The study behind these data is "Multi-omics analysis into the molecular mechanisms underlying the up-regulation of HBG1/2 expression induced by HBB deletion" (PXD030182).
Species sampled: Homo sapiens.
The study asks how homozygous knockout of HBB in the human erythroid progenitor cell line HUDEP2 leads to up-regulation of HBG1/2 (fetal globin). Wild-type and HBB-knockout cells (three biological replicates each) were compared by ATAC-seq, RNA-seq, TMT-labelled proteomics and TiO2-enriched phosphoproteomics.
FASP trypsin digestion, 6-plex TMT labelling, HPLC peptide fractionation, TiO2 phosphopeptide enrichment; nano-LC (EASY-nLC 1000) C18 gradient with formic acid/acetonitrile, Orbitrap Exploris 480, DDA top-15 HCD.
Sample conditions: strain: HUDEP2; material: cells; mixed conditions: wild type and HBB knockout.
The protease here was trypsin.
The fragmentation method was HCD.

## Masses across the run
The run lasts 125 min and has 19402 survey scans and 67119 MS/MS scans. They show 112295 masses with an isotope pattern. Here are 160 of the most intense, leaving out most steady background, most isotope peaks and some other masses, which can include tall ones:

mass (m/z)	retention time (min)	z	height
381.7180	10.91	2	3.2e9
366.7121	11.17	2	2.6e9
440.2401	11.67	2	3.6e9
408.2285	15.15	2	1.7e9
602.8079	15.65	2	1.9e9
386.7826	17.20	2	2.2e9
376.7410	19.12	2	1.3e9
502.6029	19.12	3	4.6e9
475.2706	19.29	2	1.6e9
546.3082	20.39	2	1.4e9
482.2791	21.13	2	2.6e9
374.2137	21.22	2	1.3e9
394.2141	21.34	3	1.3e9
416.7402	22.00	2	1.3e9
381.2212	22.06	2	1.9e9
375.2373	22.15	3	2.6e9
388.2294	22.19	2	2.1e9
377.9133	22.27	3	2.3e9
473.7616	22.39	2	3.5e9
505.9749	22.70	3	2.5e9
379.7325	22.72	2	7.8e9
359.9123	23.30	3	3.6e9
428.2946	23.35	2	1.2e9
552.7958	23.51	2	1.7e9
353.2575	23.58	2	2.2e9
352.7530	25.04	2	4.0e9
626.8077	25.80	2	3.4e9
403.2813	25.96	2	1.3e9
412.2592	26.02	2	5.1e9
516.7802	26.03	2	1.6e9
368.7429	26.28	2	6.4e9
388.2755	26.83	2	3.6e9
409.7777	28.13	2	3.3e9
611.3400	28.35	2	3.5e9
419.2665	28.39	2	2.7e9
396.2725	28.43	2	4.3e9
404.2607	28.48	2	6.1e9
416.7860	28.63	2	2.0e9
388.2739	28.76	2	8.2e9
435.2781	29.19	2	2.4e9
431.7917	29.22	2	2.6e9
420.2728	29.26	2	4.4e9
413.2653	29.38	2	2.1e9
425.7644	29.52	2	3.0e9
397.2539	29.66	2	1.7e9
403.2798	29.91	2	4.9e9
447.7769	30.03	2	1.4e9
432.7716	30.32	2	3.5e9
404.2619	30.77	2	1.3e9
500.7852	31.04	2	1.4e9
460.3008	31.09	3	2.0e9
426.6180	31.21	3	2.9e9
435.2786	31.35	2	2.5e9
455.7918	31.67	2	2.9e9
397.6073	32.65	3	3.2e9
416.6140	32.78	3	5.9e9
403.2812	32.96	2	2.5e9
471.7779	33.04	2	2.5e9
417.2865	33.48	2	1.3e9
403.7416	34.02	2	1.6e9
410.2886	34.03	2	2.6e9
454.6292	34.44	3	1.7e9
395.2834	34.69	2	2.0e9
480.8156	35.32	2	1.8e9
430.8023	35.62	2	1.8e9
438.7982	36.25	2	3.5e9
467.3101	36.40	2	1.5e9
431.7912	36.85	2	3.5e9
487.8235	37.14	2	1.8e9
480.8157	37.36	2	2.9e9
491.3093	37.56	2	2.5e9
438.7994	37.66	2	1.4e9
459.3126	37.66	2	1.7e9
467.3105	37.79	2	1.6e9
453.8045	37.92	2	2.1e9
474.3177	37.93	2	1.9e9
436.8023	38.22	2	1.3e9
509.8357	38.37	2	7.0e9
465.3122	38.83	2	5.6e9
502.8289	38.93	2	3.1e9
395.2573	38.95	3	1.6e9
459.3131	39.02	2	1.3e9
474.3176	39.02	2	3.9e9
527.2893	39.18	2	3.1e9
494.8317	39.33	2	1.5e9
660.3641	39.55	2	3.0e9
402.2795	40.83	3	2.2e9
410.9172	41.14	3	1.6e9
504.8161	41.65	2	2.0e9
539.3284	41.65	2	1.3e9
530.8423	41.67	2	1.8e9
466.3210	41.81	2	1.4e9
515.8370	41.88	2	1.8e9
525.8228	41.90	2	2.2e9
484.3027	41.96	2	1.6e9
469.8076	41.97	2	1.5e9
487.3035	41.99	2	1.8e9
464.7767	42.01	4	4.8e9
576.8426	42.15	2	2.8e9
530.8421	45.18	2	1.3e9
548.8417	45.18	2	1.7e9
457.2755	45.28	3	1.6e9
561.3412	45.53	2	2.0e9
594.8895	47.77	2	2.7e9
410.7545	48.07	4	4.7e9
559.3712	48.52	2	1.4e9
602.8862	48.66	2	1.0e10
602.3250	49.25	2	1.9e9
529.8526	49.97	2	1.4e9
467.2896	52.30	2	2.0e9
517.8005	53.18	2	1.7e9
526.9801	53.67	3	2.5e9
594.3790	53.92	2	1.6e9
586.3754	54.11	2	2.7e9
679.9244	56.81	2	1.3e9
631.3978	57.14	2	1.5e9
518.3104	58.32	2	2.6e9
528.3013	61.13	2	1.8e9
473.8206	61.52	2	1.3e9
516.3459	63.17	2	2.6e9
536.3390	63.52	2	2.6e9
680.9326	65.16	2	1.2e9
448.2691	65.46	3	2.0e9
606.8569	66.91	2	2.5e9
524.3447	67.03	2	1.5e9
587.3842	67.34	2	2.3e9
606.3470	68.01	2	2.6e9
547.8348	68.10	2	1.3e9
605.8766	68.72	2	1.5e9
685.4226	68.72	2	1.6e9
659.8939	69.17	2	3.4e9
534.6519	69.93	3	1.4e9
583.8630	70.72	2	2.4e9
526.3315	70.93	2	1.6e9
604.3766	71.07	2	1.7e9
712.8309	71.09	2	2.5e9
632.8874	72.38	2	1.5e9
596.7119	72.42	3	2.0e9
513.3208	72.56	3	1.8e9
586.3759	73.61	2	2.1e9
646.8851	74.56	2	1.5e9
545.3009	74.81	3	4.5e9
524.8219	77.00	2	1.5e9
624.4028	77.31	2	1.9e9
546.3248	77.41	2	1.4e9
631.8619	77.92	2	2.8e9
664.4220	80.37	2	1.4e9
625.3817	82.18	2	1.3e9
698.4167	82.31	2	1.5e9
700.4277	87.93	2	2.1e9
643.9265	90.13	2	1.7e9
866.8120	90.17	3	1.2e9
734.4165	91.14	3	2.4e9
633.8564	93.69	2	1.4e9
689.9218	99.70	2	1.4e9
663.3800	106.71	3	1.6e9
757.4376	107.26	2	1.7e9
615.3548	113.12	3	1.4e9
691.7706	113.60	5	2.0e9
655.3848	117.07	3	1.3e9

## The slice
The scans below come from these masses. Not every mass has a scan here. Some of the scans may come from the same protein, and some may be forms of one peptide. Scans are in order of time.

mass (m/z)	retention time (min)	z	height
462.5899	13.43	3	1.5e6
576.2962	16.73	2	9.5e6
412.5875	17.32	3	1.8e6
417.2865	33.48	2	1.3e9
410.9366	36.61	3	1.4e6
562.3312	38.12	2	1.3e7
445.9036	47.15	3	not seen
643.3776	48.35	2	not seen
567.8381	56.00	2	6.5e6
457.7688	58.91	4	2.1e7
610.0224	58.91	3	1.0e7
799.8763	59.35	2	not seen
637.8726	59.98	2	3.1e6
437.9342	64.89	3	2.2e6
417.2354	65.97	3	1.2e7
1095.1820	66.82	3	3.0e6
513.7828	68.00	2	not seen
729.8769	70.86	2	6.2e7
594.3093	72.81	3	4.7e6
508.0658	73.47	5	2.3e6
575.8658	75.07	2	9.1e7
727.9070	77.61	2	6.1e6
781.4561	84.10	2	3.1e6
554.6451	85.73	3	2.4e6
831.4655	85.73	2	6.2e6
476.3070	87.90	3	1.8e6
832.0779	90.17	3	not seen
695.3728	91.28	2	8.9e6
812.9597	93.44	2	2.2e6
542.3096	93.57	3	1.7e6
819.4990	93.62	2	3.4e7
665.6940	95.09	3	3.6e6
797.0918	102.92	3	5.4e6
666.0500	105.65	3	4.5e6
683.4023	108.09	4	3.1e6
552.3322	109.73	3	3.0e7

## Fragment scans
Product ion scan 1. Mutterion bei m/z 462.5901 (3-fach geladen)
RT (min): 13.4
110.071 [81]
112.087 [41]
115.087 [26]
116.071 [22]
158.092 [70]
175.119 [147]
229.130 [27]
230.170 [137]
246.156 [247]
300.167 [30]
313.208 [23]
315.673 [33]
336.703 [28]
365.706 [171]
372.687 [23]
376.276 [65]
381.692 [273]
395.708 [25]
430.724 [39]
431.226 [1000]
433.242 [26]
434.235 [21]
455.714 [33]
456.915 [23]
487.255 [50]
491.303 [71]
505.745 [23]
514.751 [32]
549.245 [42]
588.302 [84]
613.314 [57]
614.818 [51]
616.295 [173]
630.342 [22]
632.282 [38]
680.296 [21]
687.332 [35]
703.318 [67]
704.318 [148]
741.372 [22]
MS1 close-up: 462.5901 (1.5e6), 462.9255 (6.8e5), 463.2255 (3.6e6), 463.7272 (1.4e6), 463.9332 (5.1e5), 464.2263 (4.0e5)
Rank 1: [TMT6plex]-ERDQHDK[TMT6plex] (high)
What each peak is:
  246.156 y2++
  230.170 whole tag
  110.071 immonium H
  491.303 y2
  376.276 y1
  613.314 b3-NH3
  112.087 immonium R-NH3
  315.673 b3++
  505.745 b6++
  456.915 precursor-NH3+++
  630.342 b3
  741.372 b4-NH3

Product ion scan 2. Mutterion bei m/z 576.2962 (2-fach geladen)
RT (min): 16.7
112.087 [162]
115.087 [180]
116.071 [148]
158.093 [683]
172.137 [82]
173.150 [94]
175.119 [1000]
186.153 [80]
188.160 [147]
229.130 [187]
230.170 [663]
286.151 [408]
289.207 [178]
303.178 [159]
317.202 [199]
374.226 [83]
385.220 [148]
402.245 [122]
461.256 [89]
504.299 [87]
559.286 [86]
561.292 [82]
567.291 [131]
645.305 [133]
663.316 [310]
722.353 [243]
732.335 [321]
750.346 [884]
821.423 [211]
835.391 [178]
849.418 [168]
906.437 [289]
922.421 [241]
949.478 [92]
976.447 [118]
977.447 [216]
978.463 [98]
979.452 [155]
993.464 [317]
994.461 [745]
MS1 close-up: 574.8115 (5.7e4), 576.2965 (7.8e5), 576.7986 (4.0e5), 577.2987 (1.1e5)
Rank 1: [TMT6plex]-SGSDSSVGAR (very high)
What each peak is:
  175.119 y1
  750.346 b6
  158.093 y1-NH3
  230.170 whole tag
  286.151 y3-NH3
  732.335 b6-H2O
  663.316 b5
  906.437 b8
  722.353 a6
  821.423 a7
  317.202 b1
  229.130 y2-NH3
  835.391 y9
  289.207 a1
  849.418 b7
  112.087 immonium R-NH3
  303.178 y3
  385.220 y4-NH3
  645.305 b5-H2O
  567.291 precursor-H2O++
  402.245 y4
  461.256 b3
  559.286 y6-NH3
  374.226 b2

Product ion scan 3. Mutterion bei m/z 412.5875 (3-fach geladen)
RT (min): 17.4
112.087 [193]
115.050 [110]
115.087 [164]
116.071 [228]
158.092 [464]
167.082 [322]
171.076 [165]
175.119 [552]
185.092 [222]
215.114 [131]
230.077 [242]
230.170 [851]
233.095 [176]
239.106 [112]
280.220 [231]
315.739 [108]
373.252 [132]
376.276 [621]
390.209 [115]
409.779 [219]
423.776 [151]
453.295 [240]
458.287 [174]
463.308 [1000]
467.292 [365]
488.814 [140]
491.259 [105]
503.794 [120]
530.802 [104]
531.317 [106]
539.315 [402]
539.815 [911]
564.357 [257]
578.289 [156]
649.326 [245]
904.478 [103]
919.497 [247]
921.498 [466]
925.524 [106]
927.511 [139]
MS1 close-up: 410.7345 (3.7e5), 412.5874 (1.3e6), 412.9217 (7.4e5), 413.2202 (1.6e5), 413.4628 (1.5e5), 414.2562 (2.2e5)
Rank 1: [TMT6plex]-K[TMT6plex]ASTSAGR (very high)
What each peak is:
  230.170 whole tag
  175.119 y1
  158.092 y1-NH3
  467.292 b5++
  649.326 y7
  112.087 immonium R-NH3
  458.287 b5-H2O++
  578.289 y6
  423.776 b4++
  373.252 b3++
  215.114 y2-NH3
  390.209 y4
  531.317 b7++
  491.259 y5

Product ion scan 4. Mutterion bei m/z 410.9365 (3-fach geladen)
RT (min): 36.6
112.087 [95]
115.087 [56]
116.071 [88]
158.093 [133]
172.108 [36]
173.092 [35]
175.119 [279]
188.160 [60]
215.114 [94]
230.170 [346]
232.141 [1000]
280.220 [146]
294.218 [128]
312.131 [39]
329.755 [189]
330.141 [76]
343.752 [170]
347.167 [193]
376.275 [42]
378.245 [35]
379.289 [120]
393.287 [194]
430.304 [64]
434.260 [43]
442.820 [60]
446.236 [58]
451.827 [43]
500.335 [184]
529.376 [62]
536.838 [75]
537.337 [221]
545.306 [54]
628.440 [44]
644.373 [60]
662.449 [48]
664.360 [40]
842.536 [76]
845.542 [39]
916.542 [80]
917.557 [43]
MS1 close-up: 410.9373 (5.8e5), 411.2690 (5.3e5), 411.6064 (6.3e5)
Rank 1: [TMT6plex]-K[TMT6plex]VLAEGR (low)
What each peak is:
  232.141 y2
  230.170 whole tag
  175.119 y1
  500.335 b5++
  343.752 b2++
  158.093 y1-NH3
  294.218 b1++
  112.087 immonium R-NH3
  215.114 y2-NH3
  644.373 y6
  545.306 y5

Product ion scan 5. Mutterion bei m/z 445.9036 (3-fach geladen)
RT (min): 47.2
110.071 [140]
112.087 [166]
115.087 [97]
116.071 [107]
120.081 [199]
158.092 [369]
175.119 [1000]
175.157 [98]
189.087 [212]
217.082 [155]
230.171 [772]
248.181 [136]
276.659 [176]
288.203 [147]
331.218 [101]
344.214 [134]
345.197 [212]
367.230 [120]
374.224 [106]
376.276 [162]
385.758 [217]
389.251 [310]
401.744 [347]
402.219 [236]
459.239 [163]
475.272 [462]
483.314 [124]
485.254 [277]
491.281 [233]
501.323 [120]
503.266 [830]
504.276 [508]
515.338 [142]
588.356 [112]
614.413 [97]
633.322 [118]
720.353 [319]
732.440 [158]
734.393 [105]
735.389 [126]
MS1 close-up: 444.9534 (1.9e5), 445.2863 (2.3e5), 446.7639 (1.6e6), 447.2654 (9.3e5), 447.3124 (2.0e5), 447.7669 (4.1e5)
Rank 1: [TMT6plex]-DGTISEDTIR (very high)
What each peak is:
  175.119 y1
  503.266 b3
  230.171 whole tag
  504.276 y4
  475.272 a3
  158.092 y1-NH3
  720.353 y6
  389.251 y3
  485.254 b3-H2O
  402.219 b2
  189.087 int SE-CO
  345.197 b1
  112.087 immonium R-NH3
  217.082 int SE
  288.203 y2
  633.322 y5
  374.224 a2

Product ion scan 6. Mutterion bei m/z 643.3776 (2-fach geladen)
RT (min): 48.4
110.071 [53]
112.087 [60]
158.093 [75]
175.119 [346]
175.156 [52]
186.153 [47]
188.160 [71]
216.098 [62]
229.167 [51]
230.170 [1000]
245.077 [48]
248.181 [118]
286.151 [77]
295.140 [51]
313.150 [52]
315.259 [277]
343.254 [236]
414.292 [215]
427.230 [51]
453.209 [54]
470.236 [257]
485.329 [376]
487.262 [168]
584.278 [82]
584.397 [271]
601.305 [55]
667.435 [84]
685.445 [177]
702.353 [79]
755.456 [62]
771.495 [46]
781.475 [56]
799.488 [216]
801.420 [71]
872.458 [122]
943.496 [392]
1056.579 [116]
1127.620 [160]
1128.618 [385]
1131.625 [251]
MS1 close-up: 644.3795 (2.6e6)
Rank 1: [TMT6plex]-IAAVTNPSQR (very high)
What each peak is:
  230.170 whole tag
  943.496 y9
  485.329 b3
  175.119 y1
  315.259 a1
  584.397 b4
  470.236 y4-NH3
  343.254 b1
  799.488 b6
  414.292 b2
  685.445 b5
  487.262 y4
  872.458 y8
  667.435 b5-H2O
  584.278 y5-NH3
  702.353 y6
  286.151 y2-NH3
  158.093 y1-NH3
  801.420 y7
  216.098 int TN
  112.087 immonium R-NH3
  781.475 b6-H2O
  601.305 y5
  313.150 int TNP
  295.140 int TNP-H2O
  771.495 a6

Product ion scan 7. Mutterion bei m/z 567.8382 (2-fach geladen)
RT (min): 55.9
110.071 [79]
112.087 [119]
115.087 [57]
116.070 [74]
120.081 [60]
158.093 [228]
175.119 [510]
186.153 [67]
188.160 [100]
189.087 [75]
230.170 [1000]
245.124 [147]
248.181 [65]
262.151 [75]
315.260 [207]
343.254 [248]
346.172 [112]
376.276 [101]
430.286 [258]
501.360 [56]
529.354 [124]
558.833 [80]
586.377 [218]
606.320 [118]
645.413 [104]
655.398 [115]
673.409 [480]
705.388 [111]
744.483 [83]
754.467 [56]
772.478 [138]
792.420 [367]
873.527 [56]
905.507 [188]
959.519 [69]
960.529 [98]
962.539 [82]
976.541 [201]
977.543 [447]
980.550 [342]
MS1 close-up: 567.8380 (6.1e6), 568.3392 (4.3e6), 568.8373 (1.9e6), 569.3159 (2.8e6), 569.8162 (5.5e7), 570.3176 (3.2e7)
Rank 1: [TMT6plex]-LSVGSVTSR (very high)
What each peak is:
  230.170 whole tag
  175.119 y1
  673.409 b5
  792.420 y8
  430.286 b2
  343.254 b1
  158.093 y1-NH3
  586.377 b4
  315.260 a1
  245.124 y2-NH3
  772.478 b6
  529.354 b3
  112.087 immonium R-NH3
  606.320 y6
  655.398 b5-H2O
  346.172 y3-NH3
  705.388 y7
  645.413 a5
  744.483 a6
  558.833 precursor-H2O++
  189.087 int TS
  262.151 y2
  501.360 a3
  873.527 b7
  754.467 b6-H2O

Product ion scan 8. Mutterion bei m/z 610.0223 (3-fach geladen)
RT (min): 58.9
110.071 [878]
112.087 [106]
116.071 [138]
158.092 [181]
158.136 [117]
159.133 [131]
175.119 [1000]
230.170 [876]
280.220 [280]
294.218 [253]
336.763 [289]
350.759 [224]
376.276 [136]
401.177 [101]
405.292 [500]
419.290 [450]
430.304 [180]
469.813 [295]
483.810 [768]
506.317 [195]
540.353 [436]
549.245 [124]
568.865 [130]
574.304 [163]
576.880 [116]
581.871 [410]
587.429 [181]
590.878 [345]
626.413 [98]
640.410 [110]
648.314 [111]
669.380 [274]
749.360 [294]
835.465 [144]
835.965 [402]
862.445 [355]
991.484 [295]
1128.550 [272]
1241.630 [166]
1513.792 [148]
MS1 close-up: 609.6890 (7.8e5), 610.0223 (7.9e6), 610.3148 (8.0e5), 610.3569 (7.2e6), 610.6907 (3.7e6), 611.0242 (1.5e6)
Rank 1: [TMT6plex]-K[TMT6plex]LHELTVMQDR (very high)
What each peak is:
  175.119 y1
  110.071 immonium H
  230.170 whole tag
  483.810 b4++
  419.290 b3++
  540.353 b5++
  581.871 b6-H2O++
  862.445 y7
  590.878 b6++
  991.484 y8
  749.360 y6
  1128.550 y9
  294.218 b1++
  350.759 b2++
  158.092 y1-NH3
  587.429 b1
  1241.630 y10
  549.245 y4
  648.314 y5
  640.410 b7++
  112.087 immonium R-NH3
  401.177 y3-NH3

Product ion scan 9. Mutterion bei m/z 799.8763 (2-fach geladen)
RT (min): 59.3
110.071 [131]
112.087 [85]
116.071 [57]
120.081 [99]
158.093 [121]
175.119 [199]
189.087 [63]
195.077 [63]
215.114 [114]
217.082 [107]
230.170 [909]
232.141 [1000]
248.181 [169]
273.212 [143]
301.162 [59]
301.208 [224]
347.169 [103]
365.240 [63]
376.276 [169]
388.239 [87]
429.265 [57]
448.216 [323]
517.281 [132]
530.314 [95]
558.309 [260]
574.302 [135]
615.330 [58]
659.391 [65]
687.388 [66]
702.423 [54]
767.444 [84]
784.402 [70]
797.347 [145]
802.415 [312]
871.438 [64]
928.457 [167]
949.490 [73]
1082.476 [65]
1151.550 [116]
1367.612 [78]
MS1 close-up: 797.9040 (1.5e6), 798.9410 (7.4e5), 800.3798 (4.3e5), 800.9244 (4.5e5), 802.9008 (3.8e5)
Rank 1: [TMT6plex]-ASEGLDFSDTN[Deamidated]GR (very high)
What each peak is:
  232.141 y2
  230.170 whole tag
  448.216 y4
  802.415 b6
  301.208 b1
  175.119 y1
  797.347 y7
  273.212 a1
  574.302 b4
  517.281 b3
  158.093 y1-NH3
  1151.550 b9
  215.114 y2-NH3
  217.082 int SE
  347.169 y3
  120.081 immonium F
  388.239 b2
  112.087 immonium R-NH3
  1367.612 b11
  949.490 b7
  784.402 b6-H2O
  687.388 b5
  1082.476 y10
  659.391 a5
  189.087 int SE-CO

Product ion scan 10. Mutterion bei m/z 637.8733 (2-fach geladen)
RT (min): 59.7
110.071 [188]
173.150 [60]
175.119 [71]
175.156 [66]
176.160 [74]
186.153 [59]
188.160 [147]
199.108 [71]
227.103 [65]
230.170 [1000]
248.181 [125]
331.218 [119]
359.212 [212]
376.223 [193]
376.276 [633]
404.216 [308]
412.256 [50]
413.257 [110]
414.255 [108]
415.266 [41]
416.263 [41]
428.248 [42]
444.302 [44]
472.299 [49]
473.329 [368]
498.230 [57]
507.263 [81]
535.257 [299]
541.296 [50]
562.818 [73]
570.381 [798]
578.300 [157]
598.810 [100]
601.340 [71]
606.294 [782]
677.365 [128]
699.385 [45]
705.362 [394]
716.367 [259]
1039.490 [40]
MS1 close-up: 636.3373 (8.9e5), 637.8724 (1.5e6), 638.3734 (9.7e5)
Rank 1: [+229.1629]-C[+71.0371]MAVPPK[+229.1629] (high)
What each peak is:
  230.170 whole tag
  570.381 y3
  606.294 b3
  376.276 y1
  705.362 b4
  473.329 y2
  404.216 b1
  535.257 b2
  376.223 a1
  578.300 a3
  677.365 a4
  507.263 a2

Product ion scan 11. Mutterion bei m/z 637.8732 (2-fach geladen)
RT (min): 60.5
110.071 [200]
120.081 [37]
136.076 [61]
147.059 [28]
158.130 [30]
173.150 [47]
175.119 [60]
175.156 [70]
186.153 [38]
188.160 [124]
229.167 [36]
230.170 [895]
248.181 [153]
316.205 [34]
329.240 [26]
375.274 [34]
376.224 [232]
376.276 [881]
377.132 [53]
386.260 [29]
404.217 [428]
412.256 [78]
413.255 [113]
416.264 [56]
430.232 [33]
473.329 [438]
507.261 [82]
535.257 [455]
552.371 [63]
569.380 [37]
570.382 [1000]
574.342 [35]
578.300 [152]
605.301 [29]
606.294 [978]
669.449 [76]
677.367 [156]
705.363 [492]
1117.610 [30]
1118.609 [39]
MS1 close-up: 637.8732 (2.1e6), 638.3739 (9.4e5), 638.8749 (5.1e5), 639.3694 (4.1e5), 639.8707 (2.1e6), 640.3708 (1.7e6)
Same precursor as scan 10. Shared peaks include that scan's b1, b2, b3, b4, y1, y2 and y3.
Rank 1: [+229.1629]-C[+71.0371]MAVPPK[+229.1629] (high)
What each peak is:
  570.382 y3
  606.294 b3
  230.170 whole tag
  376.276 y1
  705.363 b4
  535.257 b2
  473.329 y2
  404.217 b1
  376.224 a1
  677.367 a4
  578.300 a3
  507.261 a2
  669.449 y4
  552.371 y3-H2O

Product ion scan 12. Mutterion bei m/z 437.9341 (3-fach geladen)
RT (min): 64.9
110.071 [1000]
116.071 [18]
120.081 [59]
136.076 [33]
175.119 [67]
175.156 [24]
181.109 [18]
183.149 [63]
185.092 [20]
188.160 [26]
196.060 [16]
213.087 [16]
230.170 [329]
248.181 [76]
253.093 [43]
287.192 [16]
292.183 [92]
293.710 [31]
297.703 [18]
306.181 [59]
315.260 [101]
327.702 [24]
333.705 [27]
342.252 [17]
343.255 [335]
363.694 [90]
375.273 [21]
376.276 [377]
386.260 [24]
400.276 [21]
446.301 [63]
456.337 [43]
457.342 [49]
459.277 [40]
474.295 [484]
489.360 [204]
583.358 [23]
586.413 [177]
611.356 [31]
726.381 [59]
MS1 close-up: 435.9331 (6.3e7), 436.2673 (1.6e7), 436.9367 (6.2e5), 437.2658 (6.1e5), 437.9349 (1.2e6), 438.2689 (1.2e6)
Rank 1: [TMT6plex]-LMHDPLK[TMT6plex] (very high)
What each peak is:
  110.071 immonium H
  474.295 b2
  376.276 y1
  343.255 b1
  230.170 whole tag
  489.360 y2
  586.413 y3
  315.260 a1
  363.694 b4++
  446.301 a2
  306.181 b3++
  726.381 b4
  253.093 int HD
  293.710 y3++
  611.356 b3
  583.358 a3
  185.092 int DP-CO
  213.087 int DP

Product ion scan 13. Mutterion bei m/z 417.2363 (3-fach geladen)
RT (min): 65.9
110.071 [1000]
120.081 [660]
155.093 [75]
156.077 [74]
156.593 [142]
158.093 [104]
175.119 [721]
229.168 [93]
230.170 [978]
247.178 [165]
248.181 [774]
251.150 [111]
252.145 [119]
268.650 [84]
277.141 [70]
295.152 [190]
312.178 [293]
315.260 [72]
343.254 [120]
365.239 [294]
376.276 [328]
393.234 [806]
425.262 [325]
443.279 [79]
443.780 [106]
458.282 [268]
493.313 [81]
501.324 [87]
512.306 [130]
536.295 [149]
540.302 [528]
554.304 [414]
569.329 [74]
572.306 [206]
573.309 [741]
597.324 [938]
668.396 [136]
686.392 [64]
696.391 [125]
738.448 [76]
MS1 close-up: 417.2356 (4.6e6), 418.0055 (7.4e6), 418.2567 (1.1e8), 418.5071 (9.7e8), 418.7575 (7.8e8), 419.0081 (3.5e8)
Rank 1: [TMT6plex]-YFGVELHR (very high)
What each peak is:
  110.071 immonium H
  230.170 whole tag
  597.324 b3
  393.234 b1
  175.119 y1
  120.081 immonium F
  540.302 b2
  554.304 y4
  425.262 y3
  365.239 a1
  312.178 y2
  295.152 y2-NH3
  536.295 y4-H2O
  156.593 y2++
  668.396 a4
  512.306 a2
  696.391 b4
  251.150 int LH
  158.093 y1-NH3
  268.650 y4-H2O++
  569.329 a3

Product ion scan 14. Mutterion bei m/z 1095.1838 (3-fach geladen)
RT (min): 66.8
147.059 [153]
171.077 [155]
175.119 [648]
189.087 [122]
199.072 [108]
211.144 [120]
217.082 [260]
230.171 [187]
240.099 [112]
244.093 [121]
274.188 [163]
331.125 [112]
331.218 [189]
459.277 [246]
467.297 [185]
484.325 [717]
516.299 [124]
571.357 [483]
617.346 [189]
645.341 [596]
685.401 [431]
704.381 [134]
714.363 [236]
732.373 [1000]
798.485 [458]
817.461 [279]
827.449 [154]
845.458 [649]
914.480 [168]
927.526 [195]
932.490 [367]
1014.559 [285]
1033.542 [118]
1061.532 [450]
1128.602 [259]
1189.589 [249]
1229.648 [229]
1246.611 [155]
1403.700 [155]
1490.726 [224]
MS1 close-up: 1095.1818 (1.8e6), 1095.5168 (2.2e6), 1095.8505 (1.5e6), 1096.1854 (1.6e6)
Rank 1: [+229.1629]-TQGESISEQGSTDNESC[+71.0371]TNSELNSPLVR isolated at M+1 (high)
What each peak is:
  732.373 b5
  484.325 y4
  845.458 b6
  175.119 y1
  645.341 b4
  571.357 y5
  798.485 y7
  1061.532 b8
  685.401 y6
  932.490 b7
  1014.559 y9
  817.461 a6
  217.082 int ES
  1128.602 y10
  1189.589 b9
  459.277 b2
  714.363 b5-H2O
  1229.648 y11
  1490.726 y13
  927.526 y8
  331.218 b1
  617.346 a4
  230.171 whole tag
  467.297 y4-NH3
  914.480 b7-H2O
  274.188 y2
  1246.611 b10
  1403.700 y12
  171.077 int ST-H2O
  827.449 b6-H2O
  704.381 a5
  516.299 b3
  189.087 int ST
  244.093 int NE
  211.144 int PL
  1033.542 a8
  331.125 int TDN
  199.072 int ES-H2O

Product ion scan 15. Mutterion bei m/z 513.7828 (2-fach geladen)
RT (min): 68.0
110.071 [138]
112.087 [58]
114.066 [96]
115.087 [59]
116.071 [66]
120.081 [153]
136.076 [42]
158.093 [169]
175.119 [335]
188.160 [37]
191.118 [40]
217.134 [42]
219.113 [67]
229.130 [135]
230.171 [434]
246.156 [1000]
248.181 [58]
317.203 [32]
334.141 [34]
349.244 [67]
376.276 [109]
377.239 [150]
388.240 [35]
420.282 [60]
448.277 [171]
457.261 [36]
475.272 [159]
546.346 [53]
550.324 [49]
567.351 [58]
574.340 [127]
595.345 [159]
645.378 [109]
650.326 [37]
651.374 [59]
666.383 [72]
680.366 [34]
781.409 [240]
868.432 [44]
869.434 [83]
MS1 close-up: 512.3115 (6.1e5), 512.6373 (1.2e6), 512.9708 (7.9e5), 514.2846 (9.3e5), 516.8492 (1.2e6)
Rank 1: [TMT6plex]-FAFADAR (very high)
What each peak is:
  246.156 y2
  230.171 whole tag
  175.119 y1
  781.409 b5
  448.277 b2
  158.093 y1-NH3
  595.345 b3
  120.081 immonium F
  377.239 b1
  229.130 y2-NH3
  666.383 b4
  349.244 a1
  219.113 int AF
  420.282 a2
  567.351 a3
  112.087 immonium R-NH3
  191.118 int AF-CO
  650.326 y6
  334.141 int FAD

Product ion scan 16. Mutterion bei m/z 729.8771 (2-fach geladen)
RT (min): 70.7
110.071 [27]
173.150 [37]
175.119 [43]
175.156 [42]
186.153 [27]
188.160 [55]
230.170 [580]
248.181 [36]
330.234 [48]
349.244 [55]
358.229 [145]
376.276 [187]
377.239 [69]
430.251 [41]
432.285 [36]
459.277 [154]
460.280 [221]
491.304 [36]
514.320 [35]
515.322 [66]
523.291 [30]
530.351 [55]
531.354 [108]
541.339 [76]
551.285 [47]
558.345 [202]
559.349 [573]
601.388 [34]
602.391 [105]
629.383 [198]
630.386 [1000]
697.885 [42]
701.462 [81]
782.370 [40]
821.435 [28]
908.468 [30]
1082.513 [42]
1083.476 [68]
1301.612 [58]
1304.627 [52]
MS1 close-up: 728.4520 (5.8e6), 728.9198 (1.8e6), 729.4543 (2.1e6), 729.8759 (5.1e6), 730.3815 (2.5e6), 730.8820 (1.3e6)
Rank 1: [+229.1629]-FC[+71.0371]SGSWDK[+229.1629] (high)
What each peak is:
  230.170 whole tag
  376.276 y1
  377.239 b1
  1083.476 b7
  349.244 a1
  551.285 b2
  1082.513 y7
  782.370 b5
  491.304 y2
  908.468 y6
  523.291 a2
  821.435 y5

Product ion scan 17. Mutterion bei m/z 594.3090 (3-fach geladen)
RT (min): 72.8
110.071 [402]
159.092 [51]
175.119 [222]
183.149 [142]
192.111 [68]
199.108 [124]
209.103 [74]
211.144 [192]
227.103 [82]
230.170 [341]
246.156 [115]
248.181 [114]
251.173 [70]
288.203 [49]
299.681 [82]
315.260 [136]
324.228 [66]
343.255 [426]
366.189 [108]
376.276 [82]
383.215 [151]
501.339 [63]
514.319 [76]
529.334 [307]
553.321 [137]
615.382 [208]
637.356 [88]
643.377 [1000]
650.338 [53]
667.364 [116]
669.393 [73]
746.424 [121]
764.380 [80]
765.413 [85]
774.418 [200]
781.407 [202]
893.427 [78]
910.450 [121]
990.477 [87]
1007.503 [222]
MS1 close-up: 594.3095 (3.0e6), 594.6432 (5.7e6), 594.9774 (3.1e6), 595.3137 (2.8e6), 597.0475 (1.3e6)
Rank 1: [TMT6plex]-LWNMPENNGLHAR (very high)
What each peak is:
  643.377 b3
  343.255 b1
  110.071 immonium H
  230.170 whole tag
  529.334 b2
  175.119 y1
  1007.503 y9
  615.382 a3
  781.407 y7
  774.418 b4
  383.215 y3
  553.321 y5
  315.260 a1
  199.108 int PE-CO
  910.450 y8
  746.424 a4
  667.364 y6
  246.156 y2
  366.189 y3-NH3
  990.477 y9-NH3
  227.103 int PE
  764.380 y7-NH3
  893.427 y8-NH3
  209.103 int HA
  192.111 y3++
  501.339 a2
  650.338 y6-NH3
  159.092 immonium W

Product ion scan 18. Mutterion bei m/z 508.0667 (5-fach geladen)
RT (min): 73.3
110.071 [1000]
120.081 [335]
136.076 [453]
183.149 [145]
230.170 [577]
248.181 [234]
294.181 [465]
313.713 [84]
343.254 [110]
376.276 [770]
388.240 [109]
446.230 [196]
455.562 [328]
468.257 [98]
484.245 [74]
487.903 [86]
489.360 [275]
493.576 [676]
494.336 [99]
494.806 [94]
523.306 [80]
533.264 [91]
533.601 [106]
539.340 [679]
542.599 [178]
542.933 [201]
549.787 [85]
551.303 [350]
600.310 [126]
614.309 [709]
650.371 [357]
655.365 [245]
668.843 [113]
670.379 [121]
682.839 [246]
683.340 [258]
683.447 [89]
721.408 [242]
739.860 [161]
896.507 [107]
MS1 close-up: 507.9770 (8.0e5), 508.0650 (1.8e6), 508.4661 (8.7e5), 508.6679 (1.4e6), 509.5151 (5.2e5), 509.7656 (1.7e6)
Rank 1: [TMT6plex]-RPWHEYEHNFQIMYK[TMT6plex] (very high)
What each peak is:
  110.071 immonium H
  376.276 y1
  614.309 b7++
  539.340 y2
  493.576 b9+++
  230.170 whole tag
  136.076 immonium Y
  120.081 immonium F
  455.562 b8+++
  683.340 b8++ isotope
  682.839 b8++
  542.933 b10+++ isotope
  542.599 b10+++
  739.860 b9++
  670.379 y3
  468.257 b5++
  549.787 b6++

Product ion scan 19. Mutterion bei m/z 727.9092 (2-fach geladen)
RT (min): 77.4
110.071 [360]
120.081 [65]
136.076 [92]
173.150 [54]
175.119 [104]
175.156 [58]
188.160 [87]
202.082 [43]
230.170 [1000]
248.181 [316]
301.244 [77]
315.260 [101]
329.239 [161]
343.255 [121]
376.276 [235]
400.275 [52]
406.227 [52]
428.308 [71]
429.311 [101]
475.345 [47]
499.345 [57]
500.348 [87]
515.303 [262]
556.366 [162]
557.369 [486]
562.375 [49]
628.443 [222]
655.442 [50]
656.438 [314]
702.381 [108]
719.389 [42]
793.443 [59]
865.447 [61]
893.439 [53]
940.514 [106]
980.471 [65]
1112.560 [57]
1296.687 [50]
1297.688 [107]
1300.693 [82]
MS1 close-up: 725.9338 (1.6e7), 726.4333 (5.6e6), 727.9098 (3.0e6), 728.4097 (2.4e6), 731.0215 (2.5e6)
Rank 1: [+229.1629]-LGDFGC[+71.0371]SVK[+229.1629] (high)
What each peak is:
  230.170 whole tag
  515.303 b3
  376.276 y1
  343.255 b1
  940.514 y6
  315.260 a1
  980.471 b7
  120.081 immonium F
  865.447 a6
  793.443 y5
  1112.560 y8
  893.439 b6
  400.275 b2
  562.375 y3
  475.345 y2
  719.389 b5

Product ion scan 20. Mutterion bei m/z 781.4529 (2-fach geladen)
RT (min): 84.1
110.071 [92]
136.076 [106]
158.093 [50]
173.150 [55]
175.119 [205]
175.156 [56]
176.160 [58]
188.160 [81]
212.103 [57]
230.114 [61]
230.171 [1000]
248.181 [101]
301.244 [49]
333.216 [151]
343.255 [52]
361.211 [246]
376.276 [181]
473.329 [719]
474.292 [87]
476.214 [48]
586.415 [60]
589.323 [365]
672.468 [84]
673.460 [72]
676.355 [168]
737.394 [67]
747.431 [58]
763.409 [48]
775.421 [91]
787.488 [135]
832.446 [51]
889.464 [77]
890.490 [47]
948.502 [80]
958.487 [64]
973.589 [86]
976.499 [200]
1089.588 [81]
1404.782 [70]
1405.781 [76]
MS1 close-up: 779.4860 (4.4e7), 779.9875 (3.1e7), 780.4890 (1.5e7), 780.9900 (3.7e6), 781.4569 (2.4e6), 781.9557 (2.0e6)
Rank 1: [TMT6plex]-MLDSVGGSLPK[TMT6plex] (very high)
What each peak is:
  230.171 whole tag
  473.329 y2
  589.323 b3
  361.211 b1
  976.499 b8
  376.276 y1
  676.355 b4
  333.216 a1
  787.488 y6
  775.421 b5
  474.292 b2
  973.589 y8
  1089.588 b9
  948.502 a8
  889.464 b7
  958.487 b8-H2O
  586.415 y3
  747.431 a5
  832.446 b6

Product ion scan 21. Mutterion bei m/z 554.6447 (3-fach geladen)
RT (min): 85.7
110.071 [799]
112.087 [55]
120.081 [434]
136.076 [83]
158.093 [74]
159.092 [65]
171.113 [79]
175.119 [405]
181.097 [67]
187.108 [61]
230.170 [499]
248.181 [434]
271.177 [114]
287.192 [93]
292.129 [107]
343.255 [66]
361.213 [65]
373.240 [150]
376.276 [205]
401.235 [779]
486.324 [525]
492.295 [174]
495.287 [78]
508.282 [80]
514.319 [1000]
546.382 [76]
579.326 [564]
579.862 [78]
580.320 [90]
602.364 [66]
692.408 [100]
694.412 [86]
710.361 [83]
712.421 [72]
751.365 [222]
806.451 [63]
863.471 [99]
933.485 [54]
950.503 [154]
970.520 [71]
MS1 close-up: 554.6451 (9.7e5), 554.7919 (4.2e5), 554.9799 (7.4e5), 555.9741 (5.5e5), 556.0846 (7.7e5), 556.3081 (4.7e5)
Rank 1: [TMT6plex]-GNLPTSGNISGFIR (very high)
What each peak is:
  514.319 b3
  401.235 b2
  579.326 y5
  486.324 a3
  230.170 whole tag
  120.081 immonium F
  175.119 y1
  492.295 y4
  950.503 y9
  373.240 a2
  271.177 y2-NH3
  292.129 int SGF
  692.408 y6
  863.471 y8
  287.192 b1
  694.412 b5-H2O
  158.093 y1-NH3
  712.421 b5
  970.520 b8
  806.451 y7
  112.087 immonium R-NH3
  933.485 y9-NH3

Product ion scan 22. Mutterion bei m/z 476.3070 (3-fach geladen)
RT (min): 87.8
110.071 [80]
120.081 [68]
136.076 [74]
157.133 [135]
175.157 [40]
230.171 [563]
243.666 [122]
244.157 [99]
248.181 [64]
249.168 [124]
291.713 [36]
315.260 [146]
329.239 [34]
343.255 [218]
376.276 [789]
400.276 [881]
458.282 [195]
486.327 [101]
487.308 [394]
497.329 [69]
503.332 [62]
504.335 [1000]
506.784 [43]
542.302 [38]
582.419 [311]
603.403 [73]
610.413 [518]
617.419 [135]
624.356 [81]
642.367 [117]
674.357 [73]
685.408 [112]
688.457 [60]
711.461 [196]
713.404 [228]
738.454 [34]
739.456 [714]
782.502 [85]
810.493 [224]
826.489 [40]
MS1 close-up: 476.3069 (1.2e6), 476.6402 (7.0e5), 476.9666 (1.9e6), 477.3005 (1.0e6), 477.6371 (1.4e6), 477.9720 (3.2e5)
Rank 1: [TMT6plex]-LGPIEAIQK[TMT6plex] (very high)
What each peak is:
  504.335 y2
  400.276 b2
  376.276 y1
  739.456 b5
  230.171 whole tag
  610.413 b4
  487.308 y2-NH3
  582.419 a4
  810.493 b6
  343.255 b1
  711.461 a5
  315.260 a1
  617.419 y3
  486.327 y2-H2O
  244.157 y2-NH3++
  782.502 a6
  497.329 b3
  688.457 y4

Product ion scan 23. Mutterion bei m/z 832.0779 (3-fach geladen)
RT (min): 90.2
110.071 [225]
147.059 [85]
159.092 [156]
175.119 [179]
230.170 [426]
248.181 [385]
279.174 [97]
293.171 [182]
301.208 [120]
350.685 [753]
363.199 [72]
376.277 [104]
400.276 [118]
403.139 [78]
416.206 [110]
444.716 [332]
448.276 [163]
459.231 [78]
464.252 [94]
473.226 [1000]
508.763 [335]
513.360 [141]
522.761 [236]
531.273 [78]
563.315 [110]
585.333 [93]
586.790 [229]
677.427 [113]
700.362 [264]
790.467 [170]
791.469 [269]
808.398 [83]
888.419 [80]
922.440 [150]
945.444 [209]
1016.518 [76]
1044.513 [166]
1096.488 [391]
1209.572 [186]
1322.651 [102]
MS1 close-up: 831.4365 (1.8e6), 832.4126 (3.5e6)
Rank 1: [+229.1629]-AFHDMGGVQLIC[+71.0371]NNMVTSTR (high)
What each peak is:
  473.226 b7++
  350.685 b4++
  230.170 whole tag
  1096.488 y9
  444.716 b6++
  700.362 b4
  522.761 b8++
  586.790 b9++
  110.071 immonium H
  945.444 b7
  1209.572 y10
  293.171 b3++
  175.119 y1
  1044.513 b8
  448.276 b2
  922.440 y8
  301.208 b1
  416.206 b5++
  563.315 y5
  1322.651 y11
  585.333 b3
  808.398 y7
  888.419 b6
  403.139 int C[+71.0371]NN
  1016.518 a8
  363.199 y3

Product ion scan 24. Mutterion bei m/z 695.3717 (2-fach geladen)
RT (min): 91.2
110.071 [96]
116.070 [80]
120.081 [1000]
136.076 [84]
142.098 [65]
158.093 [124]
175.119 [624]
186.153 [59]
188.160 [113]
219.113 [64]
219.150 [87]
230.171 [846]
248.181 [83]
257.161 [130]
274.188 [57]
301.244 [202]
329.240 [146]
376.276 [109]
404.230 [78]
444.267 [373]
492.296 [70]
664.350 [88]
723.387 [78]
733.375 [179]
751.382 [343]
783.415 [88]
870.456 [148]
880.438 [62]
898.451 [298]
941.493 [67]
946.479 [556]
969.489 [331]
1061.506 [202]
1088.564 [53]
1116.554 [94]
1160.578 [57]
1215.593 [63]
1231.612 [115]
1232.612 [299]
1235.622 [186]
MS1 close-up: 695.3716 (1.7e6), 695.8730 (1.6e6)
Rank 1: [TMT6plex]-VDYGSFAFVR (very high)
What each peak is:
  120.081 immonium F
  230.171 whole tag
  175.119 y1
  946.479 y8
  444.267 b2
  751.382 b5
  969.489 b7
  898.451 b6
  301.244 a1
  1061.506 y9
  733.375 b5-H2O
  870.456 a6
  329.240 b1
  257.161 y2-NH3
  158.093 y1-NH3
  1116.554 b8
  783.415 y7
  664.350 b4
  136.076 immonium Y
  723.387 a5
  404.230 y3-NH3
  492.296 y4
  941.493 a7
  219.113 int FA
  880.438 b6-H2O
  274.188 y2
  1088.564 a8

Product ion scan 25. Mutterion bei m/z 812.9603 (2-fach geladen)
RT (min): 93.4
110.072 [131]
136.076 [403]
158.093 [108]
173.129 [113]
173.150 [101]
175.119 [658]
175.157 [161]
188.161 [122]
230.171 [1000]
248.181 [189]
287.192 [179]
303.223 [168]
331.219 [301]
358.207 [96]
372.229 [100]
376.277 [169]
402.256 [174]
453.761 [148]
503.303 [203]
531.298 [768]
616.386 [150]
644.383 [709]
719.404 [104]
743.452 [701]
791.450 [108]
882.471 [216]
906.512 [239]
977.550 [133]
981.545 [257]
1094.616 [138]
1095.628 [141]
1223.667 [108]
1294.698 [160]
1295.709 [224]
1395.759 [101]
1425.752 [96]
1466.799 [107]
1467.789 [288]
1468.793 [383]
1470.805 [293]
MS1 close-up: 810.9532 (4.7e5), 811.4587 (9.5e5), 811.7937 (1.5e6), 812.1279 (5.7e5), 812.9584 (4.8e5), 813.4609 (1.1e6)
Rank 1: [TMT6plex]-TAEIVYAATTSLR (very high)
What each peak is:
  230.171 whole tag
  531.298 b3
  644.383 b4
  743.452 b5
  175.119 y1
  136.076 immonium Y
  331.219 b1
  981.545 y9
  906.512 b6
  1295.709 y12 isotope
  882.471 y8
  503.303 a3
  402.256 b2
  303.223 a1
  1294.698 y12
  616.386 a4
  1095.628 y10 isotope
  1094.616 y10
  977.550 b7
  1223.667 y11
  158.093 y1-NH3
  719.404 y7
  358.207 y3-NH3

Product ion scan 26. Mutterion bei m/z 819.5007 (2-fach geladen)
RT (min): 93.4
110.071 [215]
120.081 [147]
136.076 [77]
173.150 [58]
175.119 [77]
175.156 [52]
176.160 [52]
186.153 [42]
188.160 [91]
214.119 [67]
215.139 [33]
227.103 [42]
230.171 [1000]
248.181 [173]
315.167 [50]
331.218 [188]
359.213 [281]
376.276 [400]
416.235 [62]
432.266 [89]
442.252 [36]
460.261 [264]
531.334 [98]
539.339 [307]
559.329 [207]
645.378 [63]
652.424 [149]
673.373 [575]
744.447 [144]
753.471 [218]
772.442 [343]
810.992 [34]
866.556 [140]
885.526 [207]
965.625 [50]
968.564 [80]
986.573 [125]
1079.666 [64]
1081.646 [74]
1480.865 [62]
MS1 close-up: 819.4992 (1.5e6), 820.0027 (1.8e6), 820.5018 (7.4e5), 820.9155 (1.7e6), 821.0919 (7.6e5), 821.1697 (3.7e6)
Rank 1: [TMT6plex]-ETVNVITLYK[TMT6plex] (very high)
What each peak is:
  230.171 whole tag
  673.373 b4
  376.276 y1
  772.442 b5
  539.339 y2
  359.213 b1
  460.261 b2
  753.471 y4
  559.329 b3
  885.526 b6
  331.218 a1
  652.424 y3
  744.447 a5
  866.556 y5
  986.573 b7
  531.334 a3
  432.266 a2
  968.564 b7-H2O
  136.076 immonium Y
  1081.646 b8-H2O
  214.119 int VN
  1079.666 y7
  645.378 a4
  965.625 y6
  315.167 int TVN
  442.252 b2-H2O
  810.992 precursor-NH3++
  215.139 int IT

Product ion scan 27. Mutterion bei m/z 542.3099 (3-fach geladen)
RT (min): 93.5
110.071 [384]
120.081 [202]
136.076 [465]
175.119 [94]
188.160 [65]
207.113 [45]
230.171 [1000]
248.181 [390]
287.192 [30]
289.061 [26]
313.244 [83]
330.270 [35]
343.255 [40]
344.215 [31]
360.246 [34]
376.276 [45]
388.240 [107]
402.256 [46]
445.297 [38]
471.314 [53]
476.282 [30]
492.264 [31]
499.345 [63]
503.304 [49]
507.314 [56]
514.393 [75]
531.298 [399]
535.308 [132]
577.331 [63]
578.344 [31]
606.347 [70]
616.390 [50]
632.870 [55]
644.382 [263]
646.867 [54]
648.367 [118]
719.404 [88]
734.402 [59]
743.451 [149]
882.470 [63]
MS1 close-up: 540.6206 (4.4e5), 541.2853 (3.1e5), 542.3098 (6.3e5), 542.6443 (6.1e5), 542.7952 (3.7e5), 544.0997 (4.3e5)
The same neutral mass as scan 25, at another charge and at about the same time. The peaks in common include that scan's b2, b3, b4, b5, y1, y7 and y8.
Rank 1: [TMT6plex]-TAEIVYAATTSLR (very high)
What each peak is:
  230.171 whole tag
  136.076 immonium Y
  531.298 b3
  644.382 b4
  743.451 b5
  648.367 y6
  175.119 y1
  719.404 y7
  882.470 y8
  577.331 y5
  616.390 a4
  503.304 a3
  402.256 b2
  476.282 y4

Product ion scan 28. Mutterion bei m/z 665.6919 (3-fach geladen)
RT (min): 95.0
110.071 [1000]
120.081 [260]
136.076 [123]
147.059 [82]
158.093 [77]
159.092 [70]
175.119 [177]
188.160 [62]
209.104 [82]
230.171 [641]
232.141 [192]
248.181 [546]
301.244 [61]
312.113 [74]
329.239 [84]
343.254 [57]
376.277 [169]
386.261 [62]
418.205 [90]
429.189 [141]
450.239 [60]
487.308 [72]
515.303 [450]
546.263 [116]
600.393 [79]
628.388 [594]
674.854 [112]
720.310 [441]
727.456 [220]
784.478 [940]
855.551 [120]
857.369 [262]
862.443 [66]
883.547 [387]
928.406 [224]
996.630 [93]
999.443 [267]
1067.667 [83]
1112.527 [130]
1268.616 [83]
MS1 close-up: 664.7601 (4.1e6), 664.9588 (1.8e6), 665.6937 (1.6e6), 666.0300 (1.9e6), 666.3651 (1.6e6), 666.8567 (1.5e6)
Rank 1: [+229.1629]-VGELVGVLAAHC[+71.0371]QGEGR (high)
What each peak is:
  110.071 immonium H
  784.478 b6
  230.171 whole tag
  628.388 b4
  515.303 b3
  720.310 y6
  883.547 b7
  999.443 y9
  857.369 y7
  928.406 y8
  727.456 b5
  232.141 y2
  175.119 y1
  429.189 y7++
  1112.527 y10
  855.551 a7
  546.263 y5
  996.630 b8
  418.205 y4
  329.239 b1
  1067.667 b9
  1268.616 y12
  209.104 int AH
  600.393 a4
  158.093 y1-NH3
  312.113 int HC[+71.0371]
  487.308 a3
  386.261 b2
  301.244 a1

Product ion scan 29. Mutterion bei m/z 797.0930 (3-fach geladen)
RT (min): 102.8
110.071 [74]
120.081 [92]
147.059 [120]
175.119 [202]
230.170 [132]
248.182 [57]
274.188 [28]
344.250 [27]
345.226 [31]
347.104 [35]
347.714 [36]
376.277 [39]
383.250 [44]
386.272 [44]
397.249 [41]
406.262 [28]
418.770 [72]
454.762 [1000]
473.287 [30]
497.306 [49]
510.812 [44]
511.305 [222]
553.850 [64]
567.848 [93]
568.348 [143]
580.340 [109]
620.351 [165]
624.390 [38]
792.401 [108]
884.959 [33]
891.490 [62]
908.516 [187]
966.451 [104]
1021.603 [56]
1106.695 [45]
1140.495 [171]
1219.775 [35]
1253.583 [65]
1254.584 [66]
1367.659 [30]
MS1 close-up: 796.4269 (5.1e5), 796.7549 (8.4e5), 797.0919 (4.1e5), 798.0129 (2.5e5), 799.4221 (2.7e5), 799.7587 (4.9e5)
Rank 1: [+229.1629]-RGPGPVDLLLC[+71.0371]C[+71.0371]GDFQAVR isolated at M+2 (high)
What each peak is:
  454.762 b7++
  511.305 b8++
  175.119 y1
  908.516 b7
  1140.495 y9
  620.351 y5
  568.348 b9++ isotope
  230.170 whole tag
  580.340 b4-NH3
  792.401 y7
  966.451 y8
  567.848 b9++
  120.081 immonium F
  1254.584 y10 isotope
  1253.583 y10
  891.490 b7-NH3
  1021.603 b8
  386.272 b1
  397.249 b6++
  624.390 b10++
  347.714 b5++
  347.104 int C[+71.0371]GD
  345.226 y3
  473.287 y4
  274.188 y2

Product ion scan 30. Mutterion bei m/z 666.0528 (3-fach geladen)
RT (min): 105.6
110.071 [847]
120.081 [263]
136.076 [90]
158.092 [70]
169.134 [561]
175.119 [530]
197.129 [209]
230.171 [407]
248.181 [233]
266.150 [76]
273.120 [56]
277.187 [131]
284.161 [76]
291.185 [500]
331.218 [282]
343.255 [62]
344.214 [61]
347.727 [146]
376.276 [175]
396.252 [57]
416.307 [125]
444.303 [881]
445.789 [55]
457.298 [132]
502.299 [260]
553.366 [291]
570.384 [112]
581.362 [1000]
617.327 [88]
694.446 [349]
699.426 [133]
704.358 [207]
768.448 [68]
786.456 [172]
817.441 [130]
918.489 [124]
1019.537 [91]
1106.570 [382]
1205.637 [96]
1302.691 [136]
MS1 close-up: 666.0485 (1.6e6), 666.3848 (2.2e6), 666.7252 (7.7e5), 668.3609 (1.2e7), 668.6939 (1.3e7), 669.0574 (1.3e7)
Rank 1: [TMT6plex]-TLHLPVSTTLSDVLDR (high)
What each peak is:
  581.362 b3
  444.303 b2
  110.071 immonium H
  169.134 int PV-CO
  175.119 y1
  291.185 b3++
  230.171 whole tag
  1106.570 y10
  694.446 b4
  553.366 a3
  331.218 b1
  502.299 y4
  197.129 int PV
  704.358 y6
  347.727 b4++
  1302.691 y12
  817.441 y7
  416.307 a2
  918.489 y8
  1205.637 y11
  1019.537 y9
  617.327 y5
  266.150 int PVS-H2O
  284.161 int PVS
  158.092 y1-NH3
  396.252 b5++
  273.120 y2-NH3
  445.789 b6++

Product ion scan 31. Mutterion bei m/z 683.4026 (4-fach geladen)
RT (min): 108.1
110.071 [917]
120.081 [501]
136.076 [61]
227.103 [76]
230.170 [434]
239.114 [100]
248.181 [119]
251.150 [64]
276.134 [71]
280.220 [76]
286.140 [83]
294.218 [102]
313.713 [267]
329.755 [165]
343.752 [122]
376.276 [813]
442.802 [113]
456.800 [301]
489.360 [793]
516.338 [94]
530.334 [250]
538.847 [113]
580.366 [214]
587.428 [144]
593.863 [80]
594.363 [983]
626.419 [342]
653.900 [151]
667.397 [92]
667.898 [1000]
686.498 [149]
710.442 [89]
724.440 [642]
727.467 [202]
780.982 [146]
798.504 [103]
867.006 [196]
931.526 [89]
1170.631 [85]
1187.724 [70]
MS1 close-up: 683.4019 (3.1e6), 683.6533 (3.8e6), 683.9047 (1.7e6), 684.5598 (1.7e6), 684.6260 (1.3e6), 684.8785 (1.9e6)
Rank 1: [TMT6plex]-K[TMT6plex]VPEFQFLIGDEAATHLK[TMT6plex] (very high)
What each peak is:
  667.898 b7++
  594.363 b6++
  110.071 immonium H
  376.276 y1
  489.360 y2
  724.440 b8++
  120.081 immonium F
  230.170 whole tag
  626.419 y3
  456.800 b4++
  313.713 y3++
  530.334 b5++
  727.467 y4
  867.006 b11++
  686.498 b2
  780.982 b9++
  587.428 b1
  343.752 b2++
  798.504 y5
  294.218 b1++
  239.114 int TH
  931.526 b12++
  710.442 y4-NH3
  1170.631 y9
  286.140 int IGD
  227.103 int PE
  276.134 int FQ
  1187.724 b6
  251.150 int HL

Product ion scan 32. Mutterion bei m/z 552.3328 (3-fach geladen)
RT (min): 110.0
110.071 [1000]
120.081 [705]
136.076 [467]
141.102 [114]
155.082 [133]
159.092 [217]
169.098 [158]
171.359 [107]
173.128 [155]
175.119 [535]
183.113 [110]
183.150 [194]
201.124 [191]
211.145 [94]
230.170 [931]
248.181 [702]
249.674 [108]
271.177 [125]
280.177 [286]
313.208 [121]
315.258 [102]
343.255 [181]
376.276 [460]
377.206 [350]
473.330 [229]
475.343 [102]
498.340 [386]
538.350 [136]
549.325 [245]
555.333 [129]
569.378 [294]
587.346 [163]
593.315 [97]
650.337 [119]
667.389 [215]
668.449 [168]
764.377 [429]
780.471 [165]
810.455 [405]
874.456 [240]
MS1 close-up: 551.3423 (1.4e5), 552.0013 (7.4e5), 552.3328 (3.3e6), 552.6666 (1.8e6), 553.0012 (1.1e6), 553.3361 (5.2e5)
Rank 1: [TMT6plex]-M[Oxidation]PITADLVAPILR (very high)
What each peak is:
  230.170 whole tag
  175.119 y1
  810.455 b6-CH4SO
  498.340 y4
  377.206 b1
  569.378 y5
  874.456 b6
  668.449 y6
  587.346 b3
  271.177 y2-NH3
  249.674 y4++

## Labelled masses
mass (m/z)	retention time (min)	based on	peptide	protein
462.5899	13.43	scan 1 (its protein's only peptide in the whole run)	[TMT6plex]-ERDQHDK[TMT6plex]	WDR59 (rests on one peptide)
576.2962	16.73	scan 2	[TMT6plex]-SGSDSSVGAR	BIRC6
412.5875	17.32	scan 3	[TMT6plex]-K[TMT6plex]ASTSAGR	TAF9
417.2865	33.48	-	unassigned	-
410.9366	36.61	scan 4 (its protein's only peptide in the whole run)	[TMT6plex]-K[TMT6plex]VLAEGR (uncertain)	NME9, if the peptide is right (rests on one peptide)
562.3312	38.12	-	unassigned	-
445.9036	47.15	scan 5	[TMT6plex]-DGTISEDTIR	TSG101
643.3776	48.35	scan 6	[TMT6plex]-IAAVTNPSQR	MYO1G
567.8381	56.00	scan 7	[TMT6plex]-LSVGSVTSR	TAF9
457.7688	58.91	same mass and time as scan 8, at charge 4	[TMT6plex]-K[TMT6plex]LHELTVMQDR	KIF5B
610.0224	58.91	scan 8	[TMT6plex]-K[TMT6plex]LHELTVMQDR	KIF5B
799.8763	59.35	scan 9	[TMT6plex]-ASEGLDFSDTN[Deamidated]GR	RTEL1
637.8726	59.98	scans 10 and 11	[+229.1629]-C[+71.0371]MAVPPK[+229.1629]	DBR1
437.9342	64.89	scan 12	[TMT6plex]-LMHDPLK[TMT6plex]	BIRC6
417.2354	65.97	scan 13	[TMT6plex]-YFGVELHR	MAP3K4
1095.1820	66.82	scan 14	[+229.1629]-TQGESISEQGSTDNESC[+71.0371]TNSELNSPLVR isolated at M+1	BIRC6
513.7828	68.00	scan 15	[TMT6plex]-FAFADAR	RTEL1
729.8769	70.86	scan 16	[+229.1629]-FC[+71.0371]SGSWDK[+229.1629]	WDR12
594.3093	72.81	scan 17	[TMT6plex]-LWNMPENNGLHAR	DBR1
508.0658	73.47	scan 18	[TMT6plex]-RPWHEYEHNFQIMYK[TMT6plex]	MAP3K4
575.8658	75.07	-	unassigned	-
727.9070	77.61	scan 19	[+229.1629]-LGDFGC[+71.0371]SVK[+229.1629]	MAP3K4
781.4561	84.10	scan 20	[TMT6plex]-MLDSVGGSLPK[TMT6plex]	MAP3K4
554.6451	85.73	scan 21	[TMT6plex]-GNLPTSGNISGFIR	BIRC6
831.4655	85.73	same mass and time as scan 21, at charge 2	[TMT6plex]-GNLPTSGNISGFIR	BIRC6
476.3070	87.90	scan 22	[TMT6plex]-LGPIEAIQK[TMT6plex]	MAP3K4
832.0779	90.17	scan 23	[+229.1629]-AFHDMGGVQLIC[+71.0371]NNMVTSTR	BIRC6
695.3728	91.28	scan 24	[TMT6plex]-VDYGSFAFVR	MAP3K4
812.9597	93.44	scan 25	[TMT6plex]-TAEIVYAATTSLR	BIRC6
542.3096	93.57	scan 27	[TMT6plex]-TAEIVYAATTSLR	BIRC6
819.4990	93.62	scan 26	[TMT6plex]-ETVNVITLYK[TMT6plex]	TSG101
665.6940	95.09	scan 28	[+229.1629]-VGELVGVLAAHC[+71.0371]QGEGR	MYO1G
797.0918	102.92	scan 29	[+229.1629]-RGPGPVDLLLC[+71.0371]C[+71.0371]GDFQAVR isolated at M+2	DBR1
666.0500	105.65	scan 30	[TMT6plex]-TLHLPVSTTLSDVLDR	BIRC6
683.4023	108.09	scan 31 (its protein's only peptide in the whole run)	[TMT6plex]-K[TMT6plex]VPEFQFLIGDEAATHLK[TMT6plex]	MPI (rests on one peptide)
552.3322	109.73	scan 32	[TMT6plex]-M[Oxidation]PITADLVAPILR	BIRC6

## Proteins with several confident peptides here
- Scans 2, 12, 14, 21, 23, 25, 27, 30 and 32: 8 peptides of Dual E2 ubiquitin-conjugating enzyme/E3 ubiquitin-protein ligase BIRC6 (BIRC6, Q9NR09). These scans cover residues 597-624, 1893-1899, 2881-2890, 3097-3116, 3676-3688, 3796-3809, 3857-3872 and 4484-4496 of its 4857 residues.
- Scans 3 and 7: 2 peptides of Transcription initiation factor TFIID subunit 9 (TAF9, Q16594). These scans cover residues 135-142 and 148-156 of its 264 residues.
- Scans 5 and 26: 2 peptides of Tumor susceptibility gene 101 protein (TSG101, Q99816). These scans cover residues 24-33 and 218-227 of its 390 residues.
- Scans 6 and 28: 2 peptides of Unconventional myosin-Ig (MYO1G, B0I1T2). These scans cover residues 119-128 and 954-970 of its 1018 residues.
- Scans 9 and 15: 2 peptides of Regulator of telomere elongation helicase 1 (RTEL1, Q9NZ71). These scans cover residues 627-639 and 715-721 of its 1219 residues.
- Scans 10, 11, 17 and 29: 3 peptides of Lariat debranching enzyme (DBR1, Q9UK59). These scans cover residues 26-44, 51-57 and 302-314 of its 544 residues.
- Scans 13, 18, 19, 20, 22 and 24: 6 peptides of Mitogen-activated protein kinase kinase kinase 4 (MAP3K4, Q9Y6R4). These scans cover residues 166-176, 303-312, 1291-1299, 1405-1412, 1479-1487 and 1543-1557 of its 1608 residues.